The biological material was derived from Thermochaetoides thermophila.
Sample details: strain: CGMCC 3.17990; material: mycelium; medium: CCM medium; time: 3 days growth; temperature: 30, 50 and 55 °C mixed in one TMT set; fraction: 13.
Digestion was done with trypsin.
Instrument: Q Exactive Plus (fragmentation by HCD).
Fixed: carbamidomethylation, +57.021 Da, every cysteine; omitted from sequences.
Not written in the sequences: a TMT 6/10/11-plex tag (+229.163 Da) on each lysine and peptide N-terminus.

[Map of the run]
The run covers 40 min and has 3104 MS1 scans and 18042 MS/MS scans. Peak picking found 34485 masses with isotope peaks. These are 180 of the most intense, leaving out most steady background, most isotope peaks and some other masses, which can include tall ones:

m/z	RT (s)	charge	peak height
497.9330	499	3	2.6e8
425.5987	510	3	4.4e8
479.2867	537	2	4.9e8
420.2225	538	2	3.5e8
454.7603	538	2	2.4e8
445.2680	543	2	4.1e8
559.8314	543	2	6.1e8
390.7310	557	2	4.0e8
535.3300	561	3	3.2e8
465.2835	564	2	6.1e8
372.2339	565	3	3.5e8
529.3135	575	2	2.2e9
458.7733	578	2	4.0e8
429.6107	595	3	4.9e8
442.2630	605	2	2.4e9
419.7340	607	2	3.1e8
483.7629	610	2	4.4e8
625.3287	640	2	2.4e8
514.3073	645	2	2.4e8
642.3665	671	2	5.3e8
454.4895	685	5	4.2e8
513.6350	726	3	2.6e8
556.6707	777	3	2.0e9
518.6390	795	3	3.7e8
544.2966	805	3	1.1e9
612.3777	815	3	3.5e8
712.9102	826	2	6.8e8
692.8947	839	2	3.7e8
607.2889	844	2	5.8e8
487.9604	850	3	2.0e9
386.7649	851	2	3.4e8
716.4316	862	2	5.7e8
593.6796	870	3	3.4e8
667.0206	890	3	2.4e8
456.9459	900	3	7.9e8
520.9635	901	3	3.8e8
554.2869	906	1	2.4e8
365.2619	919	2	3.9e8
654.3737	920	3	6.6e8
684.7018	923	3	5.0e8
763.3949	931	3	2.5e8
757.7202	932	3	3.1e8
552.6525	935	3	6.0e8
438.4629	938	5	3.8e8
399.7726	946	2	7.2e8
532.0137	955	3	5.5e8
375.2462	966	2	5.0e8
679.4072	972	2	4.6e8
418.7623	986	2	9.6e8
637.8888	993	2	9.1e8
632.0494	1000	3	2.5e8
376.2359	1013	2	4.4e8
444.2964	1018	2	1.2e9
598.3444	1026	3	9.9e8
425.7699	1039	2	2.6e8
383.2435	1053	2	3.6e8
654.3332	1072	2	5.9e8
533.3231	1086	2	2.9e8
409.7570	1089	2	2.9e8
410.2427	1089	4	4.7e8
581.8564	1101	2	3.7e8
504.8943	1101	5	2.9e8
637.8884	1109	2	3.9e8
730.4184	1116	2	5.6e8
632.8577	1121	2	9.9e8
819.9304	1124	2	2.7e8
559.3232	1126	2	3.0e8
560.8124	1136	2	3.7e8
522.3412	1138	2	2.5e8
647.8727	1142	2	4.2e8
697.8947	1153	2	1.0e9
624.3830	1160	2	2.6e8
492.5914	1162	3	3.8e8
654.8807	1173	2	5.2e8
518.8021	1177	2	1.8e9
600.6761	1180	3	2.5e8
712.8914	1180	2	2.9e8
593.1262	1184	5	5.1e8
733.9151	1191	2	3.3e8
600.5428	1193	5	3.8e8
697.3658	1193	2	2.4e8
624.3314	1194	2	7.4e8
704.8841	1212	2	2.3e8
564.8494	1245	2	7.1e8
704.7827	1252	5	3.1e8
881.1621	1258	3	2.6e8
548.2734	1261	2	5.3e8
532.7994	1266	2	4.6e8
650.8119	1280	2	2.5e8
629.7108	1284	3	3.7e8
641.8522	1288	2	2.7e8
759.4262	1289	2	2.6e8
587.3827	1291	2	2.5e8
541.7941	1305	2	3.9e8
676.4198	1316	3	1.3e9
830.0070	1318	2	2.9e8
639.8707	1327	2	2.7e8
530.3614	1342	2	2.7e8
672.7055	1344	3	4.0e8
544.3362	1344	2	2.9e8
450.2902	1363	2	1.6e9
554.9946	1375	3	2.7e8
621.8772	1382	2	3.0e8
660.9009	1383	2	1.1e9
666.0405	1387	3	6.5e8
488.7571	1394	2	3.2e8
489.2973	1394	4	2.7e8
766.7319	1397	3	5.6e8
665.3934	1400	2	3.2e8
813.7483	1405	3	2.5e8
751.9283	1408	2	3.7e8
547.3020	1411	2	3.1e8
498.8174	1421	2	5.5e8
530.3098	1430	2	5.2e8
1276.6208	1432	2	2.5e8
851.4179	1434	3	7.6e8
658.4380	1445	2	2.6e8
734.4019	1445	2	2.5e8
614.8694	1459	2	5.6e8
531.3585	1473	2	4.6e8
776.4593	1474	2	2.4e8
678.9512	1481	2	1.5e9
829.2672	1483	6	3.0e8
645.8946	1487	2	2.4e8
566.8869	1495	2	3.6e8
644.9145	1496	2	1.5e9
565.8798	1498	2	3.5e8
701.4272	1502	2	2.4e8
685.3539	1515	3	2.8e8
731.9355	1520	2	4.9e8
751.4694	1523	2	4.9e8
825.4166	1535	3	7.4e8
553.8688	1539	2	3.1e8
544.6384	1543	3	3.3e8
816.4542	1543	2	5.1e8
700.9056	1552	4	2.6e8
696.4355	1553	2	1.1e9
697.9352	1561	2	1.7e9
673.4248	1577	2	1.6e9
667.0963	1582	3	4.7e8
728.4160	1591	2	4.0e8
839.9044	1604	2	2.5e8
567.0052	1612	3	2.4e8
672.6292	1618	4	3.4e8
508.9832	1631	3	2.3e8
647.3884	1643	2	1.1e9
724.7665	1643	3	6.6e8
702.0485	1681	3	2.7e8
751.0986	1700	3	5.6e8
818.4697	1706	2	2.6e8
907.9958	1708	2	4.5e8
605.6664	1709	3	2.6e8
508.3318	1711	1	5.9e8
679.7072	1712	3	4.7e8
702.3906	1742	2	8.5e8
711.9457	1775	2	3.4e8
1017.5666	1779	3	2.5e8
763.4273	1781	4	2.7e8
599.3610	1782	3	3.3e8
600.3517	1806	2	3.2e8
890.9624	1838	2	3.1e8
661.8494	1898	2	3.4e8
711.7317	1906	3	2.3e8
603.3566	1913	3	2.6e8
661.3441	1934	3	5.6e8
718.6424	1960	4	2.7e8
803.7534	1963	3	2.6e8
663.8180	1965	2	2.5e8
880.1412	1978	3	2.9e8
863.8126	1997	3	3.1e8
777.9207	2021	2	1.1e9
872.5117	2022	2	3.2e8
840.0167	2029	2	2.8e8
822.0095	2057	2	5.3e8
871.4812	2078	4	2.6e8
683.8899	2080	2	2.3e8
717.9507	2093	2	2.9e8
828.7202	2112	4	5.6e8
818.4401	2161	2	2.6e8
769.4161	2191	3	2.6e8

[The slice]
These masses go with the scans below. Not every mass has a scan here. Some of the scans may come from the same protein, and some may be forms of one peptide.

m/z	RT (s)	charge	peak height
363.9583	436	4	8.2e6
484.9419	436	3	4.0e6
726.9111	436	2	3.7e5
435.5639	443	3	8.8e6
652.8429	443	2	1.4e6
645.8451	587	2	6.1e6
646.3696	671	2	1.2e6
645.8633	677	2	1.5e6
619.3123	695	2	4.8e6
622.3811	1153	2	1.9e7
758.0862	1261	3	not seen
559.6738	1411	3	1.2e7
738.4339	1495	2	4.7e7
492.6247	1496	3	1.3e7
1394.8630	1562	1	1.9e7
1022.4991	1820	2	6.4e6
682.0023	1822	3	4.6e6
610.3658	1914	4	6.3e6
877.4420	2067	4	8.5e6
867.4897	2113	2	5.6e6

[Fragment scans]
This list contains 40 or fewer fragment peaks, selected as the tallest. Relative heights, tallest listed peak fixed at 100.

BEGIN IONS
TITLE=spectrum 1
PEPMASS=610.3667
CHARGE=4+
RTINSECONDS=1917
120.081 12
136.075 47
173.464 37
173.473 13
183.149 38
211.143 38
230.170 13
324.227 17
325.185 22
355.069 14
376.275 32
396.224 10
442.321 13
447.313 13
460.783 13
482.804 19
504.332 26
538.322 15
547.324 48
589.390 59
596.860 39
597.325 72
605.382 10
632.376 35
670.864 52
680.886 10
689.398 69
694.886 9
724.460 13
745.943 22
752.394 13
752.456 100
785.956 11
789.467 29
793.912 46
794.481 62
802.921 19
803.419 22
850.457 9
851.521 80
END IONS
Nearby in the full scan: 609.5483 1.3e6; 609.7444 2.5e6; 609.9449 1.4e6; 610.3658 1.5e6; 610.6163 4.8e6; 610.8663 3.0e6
Candidate: LVFYVPLNAVEACKK (99%)
Protein: ATP phosphoribosyltransferase (CTHT_0031930, G0S4W7, Chaetomium thermophilum)
Peaks accounted for: 376.275 -> y1, 482.804 -> y4 2+, 547.324 -> y5 2+, 596.860 -> y6 2+, 632.376 -> y7 2+, 689.398 -> y8 2+, 745.943 -> y9 2+, 442.321 -> b2, 589.390 -> b3, 752.456 -> b4, 851.521 -> b5, 538.322 -> y5-H2O 2+, 680.886 -> y8-NH3 2+, 785.956 -> y10-NH3 2+, 724.460 -> a4, 183.149 -> internal PL-CO, 211.143 -> internal PL, 325.185 -> internal PLN, 396.224 -> internal PLNA, 120.081 -> imm(F), 136.075 -> imm(Y), 230.170 -> intact tag

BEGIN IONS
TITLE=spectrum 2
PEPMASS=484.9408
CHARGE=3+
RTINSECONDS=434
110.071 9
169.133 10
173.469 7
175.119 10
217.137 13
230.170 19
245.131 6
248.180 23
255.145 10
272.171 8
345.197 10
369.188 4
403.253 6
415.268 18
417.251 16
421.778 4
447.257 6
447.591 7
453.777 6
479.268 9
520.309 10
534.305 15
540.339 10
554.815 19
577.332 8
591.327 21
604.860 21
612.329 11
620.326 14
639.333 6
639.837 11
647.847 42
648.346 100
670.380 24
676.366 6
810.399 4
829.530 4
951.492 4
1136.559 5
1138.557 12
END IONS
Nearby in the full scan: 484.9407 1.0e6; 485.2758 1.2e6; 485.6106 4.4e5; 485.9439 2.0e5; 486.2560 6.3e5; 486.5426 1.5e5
Candidate: DMKPHNPR (99%)
Protein: cyclin-dependent kinase (CTHT_0036610, G0S7K2, Chaetomium thermophilum)
Peaks accounted for: 175.119 -> y1, 272.171 -> y2, 620.326 -> y5, 554.815 -> y7 2+, 345.197 -> b1, 417.251 -> b3 2+, 534.305 -> b5 2+, 591.327 -> b6 2+, 255.145 -> y2-NH3, 369.188 -> y3-NH3, 479.268 -> p-NH3 3+, 110.071 -> imm(H), 230.170 -> intact tag

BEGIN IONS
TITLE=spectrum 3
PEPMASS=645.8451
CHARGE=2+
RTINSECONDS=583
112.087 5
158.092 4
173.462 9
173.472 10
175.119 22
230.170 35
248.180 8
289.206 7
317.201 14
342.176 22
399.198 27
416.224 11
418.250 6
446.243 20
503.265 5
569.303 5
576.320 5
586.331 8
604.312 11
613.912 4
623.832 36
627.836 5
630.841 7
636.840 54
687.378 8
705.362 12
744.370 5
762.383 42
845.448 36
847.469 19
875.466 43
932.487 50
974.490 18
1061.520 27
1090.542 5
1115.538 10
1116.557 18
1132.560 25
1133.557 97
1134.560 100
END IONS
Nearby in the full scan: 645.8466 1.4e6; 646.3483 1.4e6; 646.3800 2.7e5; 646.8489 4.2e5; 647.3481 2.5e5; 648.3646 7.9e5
Candidate: SEGTTGLGPSR (99%)
Protein: Rab proteins geranylgeranyltransferase (CTHT_0014290, G0S1P0, Chaetomium thermophilum)
Peaks accounted for: 175.119 -> y1, 416.224 -> y4, 586.331 -> y6, 687.378 -> y7, 845.448 -> y9, 974.490 -> y10, 317.201 -> b1, 446.243 -> b2, 503.265 -> b3, 604.312 -> b4, 705.362 -> b5, 762.383 -> b6, 875.466 -> b7, 932.487 -> b8, 158.092 -> y1-NH3, 342.176 -> y3-NH3, 399.198 -> y4-NH3, 569.303 -> y6-NH3, 744.370 -> b6-H2O, 289.206 -> a1, 418.250 -> a2, 576.320 -> a4, 847.469 -> a7, 636.840 -> p-H2O 2+, 112.087 -> imm(R-NH3), 230.170 -> intact tag

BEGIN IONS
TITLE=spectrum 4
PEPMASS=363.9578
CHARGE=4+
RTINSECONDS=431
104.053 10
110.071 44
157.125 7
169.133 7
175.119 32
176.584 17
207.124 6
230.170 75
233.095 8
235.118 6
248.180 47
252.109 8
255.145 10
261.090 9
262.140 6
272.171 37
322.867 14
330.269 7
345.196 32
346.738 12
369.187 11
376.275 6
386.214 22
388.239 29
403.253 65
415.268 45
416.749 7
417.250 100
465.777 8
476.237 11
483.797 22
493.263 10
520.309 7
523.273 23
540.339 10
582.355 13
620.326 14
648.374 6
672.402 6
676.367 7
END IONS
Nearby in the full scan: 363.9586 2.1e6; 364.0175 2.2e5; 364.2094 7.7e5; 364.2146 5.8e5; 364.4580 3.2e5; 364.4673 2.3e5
Same neutral mass as scan 2, in a different charge state and at about the same time. Recurring here: that scan's b1, b3 2+, y1, y2 and y5.
Candidate: DMKPHNPR (99%)
Protein: cyclin-dependent kinase (CTHT_0036610, G0S7K2, Chaetomium thermophilum)
Peaks accounted for: 175.119 -> y1, 272.171 -> y2, 386.214 -> y3, 523.273 -> y4, 262.140 -> y4 2+, 620.326 -> y5, 345.196 -> b1, 476.237 -> b2, 417.250 -> b3 2+, 465.777 -> b4 2+, 255.145 -> y2-NH3, 369.187 -> y3-NH3, 207.124 -> internal PH-CO, 235.118 -> internal PH, 252.109 -> internal HN, 104.053 -> imm(M), 110.071 -> imm(H), 230.170 -> intact tag

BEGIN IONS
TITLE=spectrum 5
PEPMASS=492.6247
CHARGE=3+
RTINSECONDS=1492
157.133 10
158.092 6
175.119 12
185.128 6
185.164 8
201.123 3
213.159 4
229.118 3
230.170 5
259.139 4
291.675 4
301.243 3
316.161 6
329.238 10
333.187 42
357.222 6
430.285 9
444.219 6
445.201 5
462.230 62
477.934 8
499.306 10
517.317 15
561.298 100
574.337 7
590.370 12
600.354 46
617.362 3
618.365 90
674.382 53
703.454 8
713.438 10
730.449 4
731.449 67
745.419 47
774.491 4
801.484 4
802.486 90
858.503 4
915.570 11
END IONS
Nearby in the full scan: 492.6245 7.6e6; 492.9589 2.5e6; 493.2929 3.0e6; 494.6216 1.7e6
Candidate: VTSTLAIVEGTR (99%)
Protein: Putative FMN binding protein (CTHT_0022230, G0S418, Chaetomium thermophilum)
Peaks accounted for: 175.119 -> y1, 333.187 -> y3, 462.230 -> y4, 561.298 -> y5, 674.382 -> y6, 745.419 -> y7, 858.503 -> y8, 329.238 -> b1, 430.285 -> b2, 517.317 -> b3, 618.365 -> b4, 731.449 -> b5, 802.486 -> b6, 915.570 -> b7, 158.092 -> y1-NH3, 259.139 -> y2-NH3, 316.161 -> y3-NH3, 444.219 -> y4-H2O, 445.201 -> y4-NH3, 499.306 -> b3-H2O, 600.354 -> b4-H2O, 713.438 -> b5-H2O, 301.243 -> a1, 590.370 -> a4, 703.454 -> a5, 774.491 -> a6, 157.133 -> internal LA-CO, 185.128 -> internal LA, 185.164 -> internal IV-CO, 201.123 -> internal VE-CO, 213.159 -> internal IV, 229.118 -> internal VE, 230.170 -> intact tag

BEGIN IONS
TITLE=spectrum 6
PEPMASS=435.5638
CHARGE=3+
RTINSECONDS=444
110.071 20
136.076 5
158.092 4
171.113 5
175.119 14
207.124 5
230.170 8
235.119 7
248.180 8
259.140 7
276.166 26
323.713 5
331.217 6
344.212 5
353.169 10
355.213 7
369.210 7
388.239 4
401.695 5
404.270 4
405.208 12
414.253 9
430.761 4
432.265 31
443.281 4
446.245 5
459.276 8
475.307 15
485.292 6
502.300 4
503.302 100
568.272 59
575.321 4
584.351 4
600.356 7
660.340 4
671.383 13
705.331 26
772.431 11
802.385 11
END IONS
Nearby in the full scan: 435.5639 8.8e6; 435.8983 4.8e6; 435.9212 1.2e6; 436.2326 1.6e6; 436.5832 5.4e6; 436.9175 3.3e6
Candidate: TTAPHYETR (99%)
Protein: DUF8032 domain-containing protein (CTHT_0013980, G0S1L0, Chaetomium thermophilum)
Peaks accounted for: 175.119 -> y1, 276.166 -> y2, 405.208 -> y3, 568.272 -> y4, 705.331 -> y5, 353.169 -> y5 2+, 802.385 -> y6, 401.695 -> y6 2+, 331.217 -> b1, 432.265 -> b2, 503.302 -> b3, 600.356 -> b4, 369.210 -> b5 2+, 158.092 -> y1-NH3, 259.140 -> y2-NH3, 414.253 -> b2-H2O, 485.292 -> b3-H2O, 404.270 -> a2, 475.307 -> a3, 207.124 -> internal PH-CO, 235.119 -> internal PH, 110.071 -> imm(H), 136.076 -> imm(Y), 230.170 -> intact tag

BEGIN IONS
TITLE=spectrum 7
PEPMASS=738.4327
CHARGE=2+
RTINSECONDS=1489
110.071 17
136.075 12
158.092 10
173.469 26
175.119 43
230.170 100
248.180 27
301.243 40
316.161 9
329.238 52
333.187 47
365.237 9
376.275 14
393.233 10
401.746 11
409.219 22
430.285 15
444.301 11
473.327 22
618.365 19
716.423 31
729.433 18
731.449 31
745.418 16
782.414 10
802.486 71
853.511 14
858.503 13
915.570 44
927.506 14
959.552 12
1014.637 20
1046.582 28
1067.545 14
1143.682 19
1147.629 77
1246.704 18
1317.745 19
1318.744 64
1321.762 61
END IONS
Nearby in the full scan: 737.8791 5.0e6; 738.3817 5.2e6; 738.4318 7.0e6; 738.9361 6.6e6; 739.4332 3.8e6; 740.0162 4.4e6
The same neutral mass as scan 5, in a different charge state and at about the same time. Recurring here: scan 5's b4, b5, b6, b7, y1, y3, y7 and y8.
Candidate: VTSTLAIVEGTR (99%)
Protein: Putative FMN binding protein (CTHT_0022230, G0S418, Chaetomium thermophilum)
Peaks accounted for: 175.119 -> y1, 333.187 -> y3, 745.418 -> y7, 858.503 -> y8, 959.552 -> y9, 1046.582 -> y10, 1147.629 -> y11, 329.238 -> b1, 430.285 -> b2, 618.365 -> b4, 731.449 -> b5, 802.486 -> b6, 915.570 -> b7, 1014.637 -> b8, 1143.682 -> b9, 158.092 -> y1-NH3, 316.161 -> y3-NH3, 301.243 -> a1, 729.433 -> p-H2O 2+, 230.170 -> intact tag

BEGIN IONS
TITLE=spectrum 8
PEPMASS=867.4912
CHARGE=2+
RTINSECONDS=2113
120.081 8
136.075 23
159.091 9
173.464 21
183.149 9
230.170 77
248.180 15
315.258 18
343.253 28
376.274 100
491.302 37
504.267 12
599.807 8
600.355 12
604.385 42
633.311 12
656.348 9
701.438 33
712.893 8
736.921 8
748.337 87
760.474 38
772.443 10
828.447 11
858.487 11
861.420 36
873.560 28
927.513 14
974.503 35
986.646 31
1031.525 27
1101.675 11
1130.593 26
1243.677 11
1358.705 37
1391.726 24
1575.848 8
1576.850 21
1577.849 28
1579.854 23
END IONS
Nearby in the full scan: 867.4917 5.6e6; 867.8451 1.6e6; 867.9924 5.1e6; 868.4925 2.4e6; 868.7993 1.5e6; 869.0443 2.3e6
Candidate: none found

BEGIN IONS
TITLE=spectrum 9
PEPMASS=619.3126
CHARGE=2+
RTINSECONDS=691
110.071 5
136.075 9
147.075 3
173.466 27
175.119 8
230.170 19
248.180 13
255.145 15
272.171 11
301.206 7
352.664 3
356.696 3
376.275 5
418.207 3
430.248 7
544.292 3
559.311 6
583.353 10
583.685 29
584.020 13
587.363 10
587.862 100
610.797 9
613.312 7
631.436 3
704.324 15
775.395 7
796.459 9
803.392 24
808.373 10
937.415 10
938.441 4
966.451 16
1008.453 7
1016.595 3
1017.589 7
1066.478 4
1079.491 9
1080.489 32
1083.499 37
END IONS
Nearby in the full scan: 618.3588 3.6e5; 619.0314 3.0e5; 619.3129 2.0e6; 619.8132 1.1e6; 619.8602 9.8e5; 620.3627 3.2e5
Candidate: AENCVYPR (99%)
Protein: DUF8032 domain-containing protein (CTHT_0013980, G0S1L0, Chaetomium thermophilum)
Peaks accounted for: 175.119 -> y1, 272.171 -> y2, 808.373 -> y6, 937.415 -> y7, 301.206 -> b1, 430.248 -> b2, 544.292 -> b3, 704.324 -> b4, 803.392 -> b5, 966.451 -> b6, 255.145 -> y2-NH3, 418.207 -> y3-NH3, 775.395 -> a5, 610.797 -> p-NH3 2+, 136.075 -> imm(Y), 230.170 -> intact tag

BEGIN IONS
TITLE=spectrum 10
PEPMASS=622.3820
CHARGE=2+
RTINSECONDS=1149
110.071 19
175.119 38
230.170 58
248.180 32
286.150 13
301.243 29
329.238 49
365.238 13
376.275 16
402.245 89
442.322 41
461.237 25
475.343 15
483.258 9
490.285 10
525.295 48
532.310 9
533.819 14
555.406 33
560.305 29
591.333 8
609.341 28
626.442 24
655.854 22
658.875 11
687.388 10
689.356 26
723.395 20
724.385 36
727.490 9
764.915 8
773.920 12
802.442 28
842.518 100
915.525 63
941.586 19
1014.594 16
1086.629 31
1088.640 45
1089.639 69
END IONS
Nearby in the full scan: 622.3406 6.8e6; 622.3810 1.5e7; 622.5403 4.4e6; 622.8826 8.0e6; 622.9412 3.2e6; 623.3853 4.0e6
Candidate: VLIATDVQR (99%)
Protein: Probable dipeptidyl-aminopeptidase B (CTHT_0073090, G0SHR4, Chaetomium thermophilum)
Peaks accounted for: 175.119 -> y1, 402.245 -> y3, 689.356 -> y6, 802.442 -> y7, 915.525 -> y8, 329.238 -> b1, 442.322 -> b2, 555.406 -> b3, 626.442 -> b4, 727.490 -> b5, 842.518 -> b6, 941.586 -> b7, 286.150 -> y2-NH3, 301.243 -> a1, 230.170 -> intact tag

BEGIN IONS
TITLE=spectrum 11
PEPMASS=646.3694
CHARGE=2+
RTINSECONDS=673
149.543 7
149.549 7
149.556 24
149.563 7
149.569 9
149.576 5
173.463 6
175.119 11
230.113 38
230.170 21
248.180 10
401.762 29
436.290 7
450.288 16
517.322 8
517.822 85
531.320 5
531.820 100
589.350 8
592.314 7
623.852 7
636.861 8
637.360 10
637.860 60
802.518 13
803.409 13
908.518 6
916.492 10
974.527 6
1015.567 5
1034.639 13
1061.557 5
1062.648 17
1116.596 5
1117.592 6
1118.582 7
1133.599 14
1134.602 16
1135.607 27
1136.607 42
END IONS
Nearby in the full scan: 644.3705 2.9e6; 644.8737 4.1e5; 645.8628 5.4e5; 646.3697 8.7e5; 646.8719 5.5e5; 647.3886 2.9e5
Candidate: STSSPNLVTR with an M+1 precursor (80%)
Protein: Uncharacterized protein (CTHT_0031960, G0S4X0, Chaetomium thermophilum), if the peptide is right
Peaks accounted for: 175.119 -> y1, 974.527 -> y9, 592.314 -> b4, 803.409 -> b6, 916.492 -> b7, 1015.567 -> b8, 636.861 -> p-H2O 2+, 230.170 -> intact tag, 637.360 -> p-H2O 2+ M+1

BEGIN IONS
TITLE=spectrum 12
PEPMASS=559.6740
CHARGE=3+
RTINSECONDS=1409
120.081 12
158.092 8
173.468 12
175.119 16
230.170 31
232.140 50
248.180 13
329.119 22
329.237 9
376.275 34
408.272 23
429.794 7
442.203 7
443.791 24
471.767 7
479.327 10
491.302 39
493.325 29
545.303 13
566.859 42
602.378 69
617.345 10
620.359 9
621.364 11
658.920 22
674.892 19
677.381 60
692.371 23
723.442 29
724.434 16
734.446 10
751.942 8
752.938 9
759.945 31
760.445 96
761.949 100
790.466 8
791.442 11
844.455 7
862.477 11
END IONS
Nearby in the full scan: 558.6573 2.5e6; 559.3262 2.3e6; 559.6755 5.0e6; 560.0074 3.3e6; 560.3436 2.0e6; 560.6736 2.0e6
Candidate: VKEAVFAIEGR (99%)
Protein: Putative FMN binding protein (CTHT_0022230, G0S418, Chaetomium thermophilum)
Peaks accounted for: 175.119 -> y1, 232.140 -> y2, 545.303 -> y5, 692.371 -> y6, 791.442 -> y7, 862.477 -> y8, 674.892 -> y10 2+, 329.237 -> b1, 408.272 -> b3 2+, 443.791 -> b4 2+, 493.325 -> b5 2+, 566.859 -> b6 2+, 602.378 -> b7 2+, 658.920 -> b8 2+, 723.442 -> b9 2+, 158.092 -> y1-NH3, 120.081 -> imm(F), 230.170 -> intact tag

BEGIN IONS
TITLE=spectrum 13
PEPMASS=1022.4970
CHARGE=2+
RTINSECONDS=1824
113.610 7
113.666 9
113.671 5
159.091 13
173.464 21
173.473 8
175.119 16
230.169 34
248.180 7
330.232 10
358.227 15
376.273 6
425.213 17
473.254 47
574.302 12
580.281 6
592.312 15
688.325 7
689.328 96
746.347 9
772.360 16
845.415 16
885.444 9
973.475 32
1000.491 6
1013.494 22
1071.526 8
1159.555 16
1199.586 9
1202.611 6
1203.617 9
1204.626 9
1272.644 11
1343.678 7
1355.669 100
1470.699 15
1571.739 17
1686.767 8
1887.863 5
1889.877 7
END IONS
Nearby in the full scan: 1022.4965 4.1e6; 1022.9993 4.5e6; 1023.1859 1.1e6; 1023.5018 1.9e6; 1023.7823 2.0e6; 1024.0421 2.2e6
Candidate: QDTN(deam)GVQWIAFEYSR (99%)
Protein: DUF8032 domain-containing protein (CTHT_0013980, G0S1L0, Chaetomium thermophilum)
Peaks accounted for: 175.119 -> y1, 425.213 -> y3, 772.360 -> y6, 885.444 -> y7, 1071.526 -> y8, 1199.586 -> y9, 1355.669 -> y11, 1470.699 -> y12, 1571.739 -> y13, 1686.767 -> y14, 358.227 -> b1, 473.254 -> b2, 574.302 -> b3, 689.328 -> b4, 746.347 -> b5, 845.415 -> b6, 973.475 -> b7, 1159.555 -> b8, 1272.644 -> b9, 1343.678 -> b10, 330.232 -> a1, 1013.494 -> p-H2O 2+, 159.091 -> imm(W), 230.169 -> intact tag

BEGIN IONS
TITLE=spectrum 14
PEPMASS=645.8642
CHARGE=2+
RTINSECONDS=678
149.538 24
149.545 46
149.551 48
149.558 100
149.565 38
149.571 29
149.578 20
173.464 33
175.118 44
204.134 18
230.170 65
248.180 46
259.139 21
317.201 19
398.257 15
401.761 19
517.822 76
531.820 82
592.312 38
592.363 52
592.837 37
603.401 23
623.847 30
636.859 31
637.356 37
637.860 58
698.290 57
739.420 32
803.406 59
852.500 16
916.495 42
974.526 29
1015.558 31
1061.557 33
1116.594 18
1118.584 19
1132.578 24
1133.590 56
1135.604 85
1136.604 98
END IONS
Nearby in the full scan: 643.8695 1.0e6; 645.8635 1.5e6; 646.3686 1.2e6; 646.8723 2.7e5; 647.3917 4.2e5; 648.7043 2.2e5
Candidate: STSSPNLVTR (99%)
Protein: Uncharacterized protein (CTHT_0031960, G0S4X0, Chaetomium thermophilum)
Peaks accounted for: 175.118 -> y1, 974.526 -> y9, 317.201 -> b1, 592.312 -> b4, 803.406 -> b6, 916.495 -> b7, 1015.558 -> b8, 259.139 -> y2-NH3, 636.859 -> p-H2O 2+, 230.170 -> intact tag, 637.356 -> p-H2O 2+ M+1, 637.860 -> p-H2O 2+ M+2

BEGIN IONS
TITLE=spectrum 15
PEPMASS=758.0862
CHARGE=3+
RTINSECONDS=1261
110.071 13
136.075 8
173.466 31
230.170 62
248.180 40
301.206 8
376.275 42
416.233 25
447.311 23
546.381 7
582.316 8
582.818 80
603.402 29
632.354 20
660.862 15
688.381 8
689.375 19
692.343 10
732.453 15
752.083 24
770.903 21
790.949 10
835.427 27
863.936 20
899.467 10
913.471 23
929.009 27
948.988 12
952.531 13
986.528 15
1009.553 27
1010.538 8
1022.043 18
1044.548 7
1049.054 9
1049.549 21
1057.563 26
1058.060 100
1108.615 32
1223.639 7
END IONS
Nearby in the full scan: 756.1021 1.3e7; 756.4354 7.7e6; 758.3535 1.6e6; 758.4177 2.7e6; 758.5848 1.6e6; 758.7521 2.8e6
Candidate: ADFEKDVGGYEGVAK (99%)
Protein: Putative FMN binding protein (CTHT_0022230, G0S418, Chaetomium thermophilum)
Peaks accounted for: 376.275 -> y1, 447.311 -> y2, 546.381 -> y3, 603.402 -> y4, 952.531 -> y7, 1009.553 -> y8, 1108.615 -> y9, 1223.639 -> y10, 790.949 -> y11 2+, 929.009 -> y13 2+, 986.528 -> y14 2+, 301.206 -> b1, 416.233 -> b2, 692.343 -> b4, 582.818 -> b6 2+, 632.354 -> b7 2+, 660.862 -> b8 2+, 689.375 -> b9 2+, 770.903 -> b10 2+, 835.427 -> b11 2+, 863.936 -> b12 2+, 913.471 -> b13 2+, 948.988 -> b14 2+, 752.083 -> p-H2O 3+, 136.075 -> imm(Y), 230.170 -> intact tag

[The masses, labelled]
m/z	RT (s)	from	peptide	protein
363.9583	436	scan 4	DMKPHNPR	cyclin-dependent kinase (G0S7K2)
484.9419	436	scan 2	DMKPHNPR	cyclin-dependent kinase (G0S7K2)
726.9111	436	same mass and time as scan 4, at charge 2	DMKPHNPR	cyclin-dependent kinase (G0S7K2)
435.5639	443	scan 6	TTAPHYETR	DUF8032 domain-containing protein (G0S1L0)
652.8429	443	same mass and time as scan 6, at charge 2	TTAPHYETR	DUF8032 domain-containing protein (G0S1L0)
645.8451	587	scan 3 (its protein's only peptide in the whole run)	SEGTTGLGPSR	Rab proteins geranylgeranyltransferase (G0S1P0) (rests on one peptide)
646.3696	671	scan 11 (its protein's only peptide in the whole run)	STSSPNLVTR with an M+1 precursor (uncertain)	Uncharacterized protein (G0S4X0), if the peptide is right (rests on one peptide)
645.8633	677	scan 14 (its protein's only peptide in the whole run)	STSSPNLVTR	Uncharacterized protein (G0S4X0) (rests on one peptide)
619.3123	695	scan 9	AENCVYPR	DUF8032 domain-containing protein (G0S1L0)
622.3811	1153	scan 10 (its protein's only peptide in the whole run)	VLIATDVQR	Probable dipeptidyl-aminopeptidase B (G0SHR4) (rests on one peptide)
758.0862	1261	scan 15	ADFEKDVGGYEGVAK	Putative FMN binding protein (G0S418)
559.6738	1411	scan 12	VKEAVFAIEGR	Putative FMN binding protein (G0S418)
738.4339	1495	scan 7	VTSTLAIVEGTR	Putative FMN binding protein (G0S418)
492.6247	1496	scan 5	VTSTLAIVEGTR	Putative FMN binding protein (G0S418)
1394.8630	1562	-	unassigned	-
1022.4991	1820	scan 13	QDTN(deam)GVQWIAFEYSR	DUF8032 domain-containing protein (G0S1L0)
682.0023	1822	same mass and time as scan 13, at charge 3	QDTN(deam)GVQWIAFEYSR	DUF8032 domain-containing protein (G0S1L0)
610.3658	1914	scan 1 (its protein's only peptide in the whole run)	LVFYVPLNAVEACKK	ATP phosphoribosyltransferase (G0S4W7) (rests on one peptide)
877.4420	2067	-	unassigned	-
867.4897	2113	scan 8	unassigned	-

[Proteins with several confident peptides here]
- Scans 5, 7, 12 and 15: 3 peptides of Putative FMN binding protein (CTHT_0022230, G0S418, Chaetomium thermophilum). These scans cover residues 214-224, 240-251 and 294-308 of its 317 residues.
- Scans 6, 9 and 13: 3 peptides of DUF8032 domain-containing protein (CTHT_0013980, G0S1L0, Chaetomium thermophilum). These scans cover residues 279-293, 320-327 and 729-737 of its 756 residues.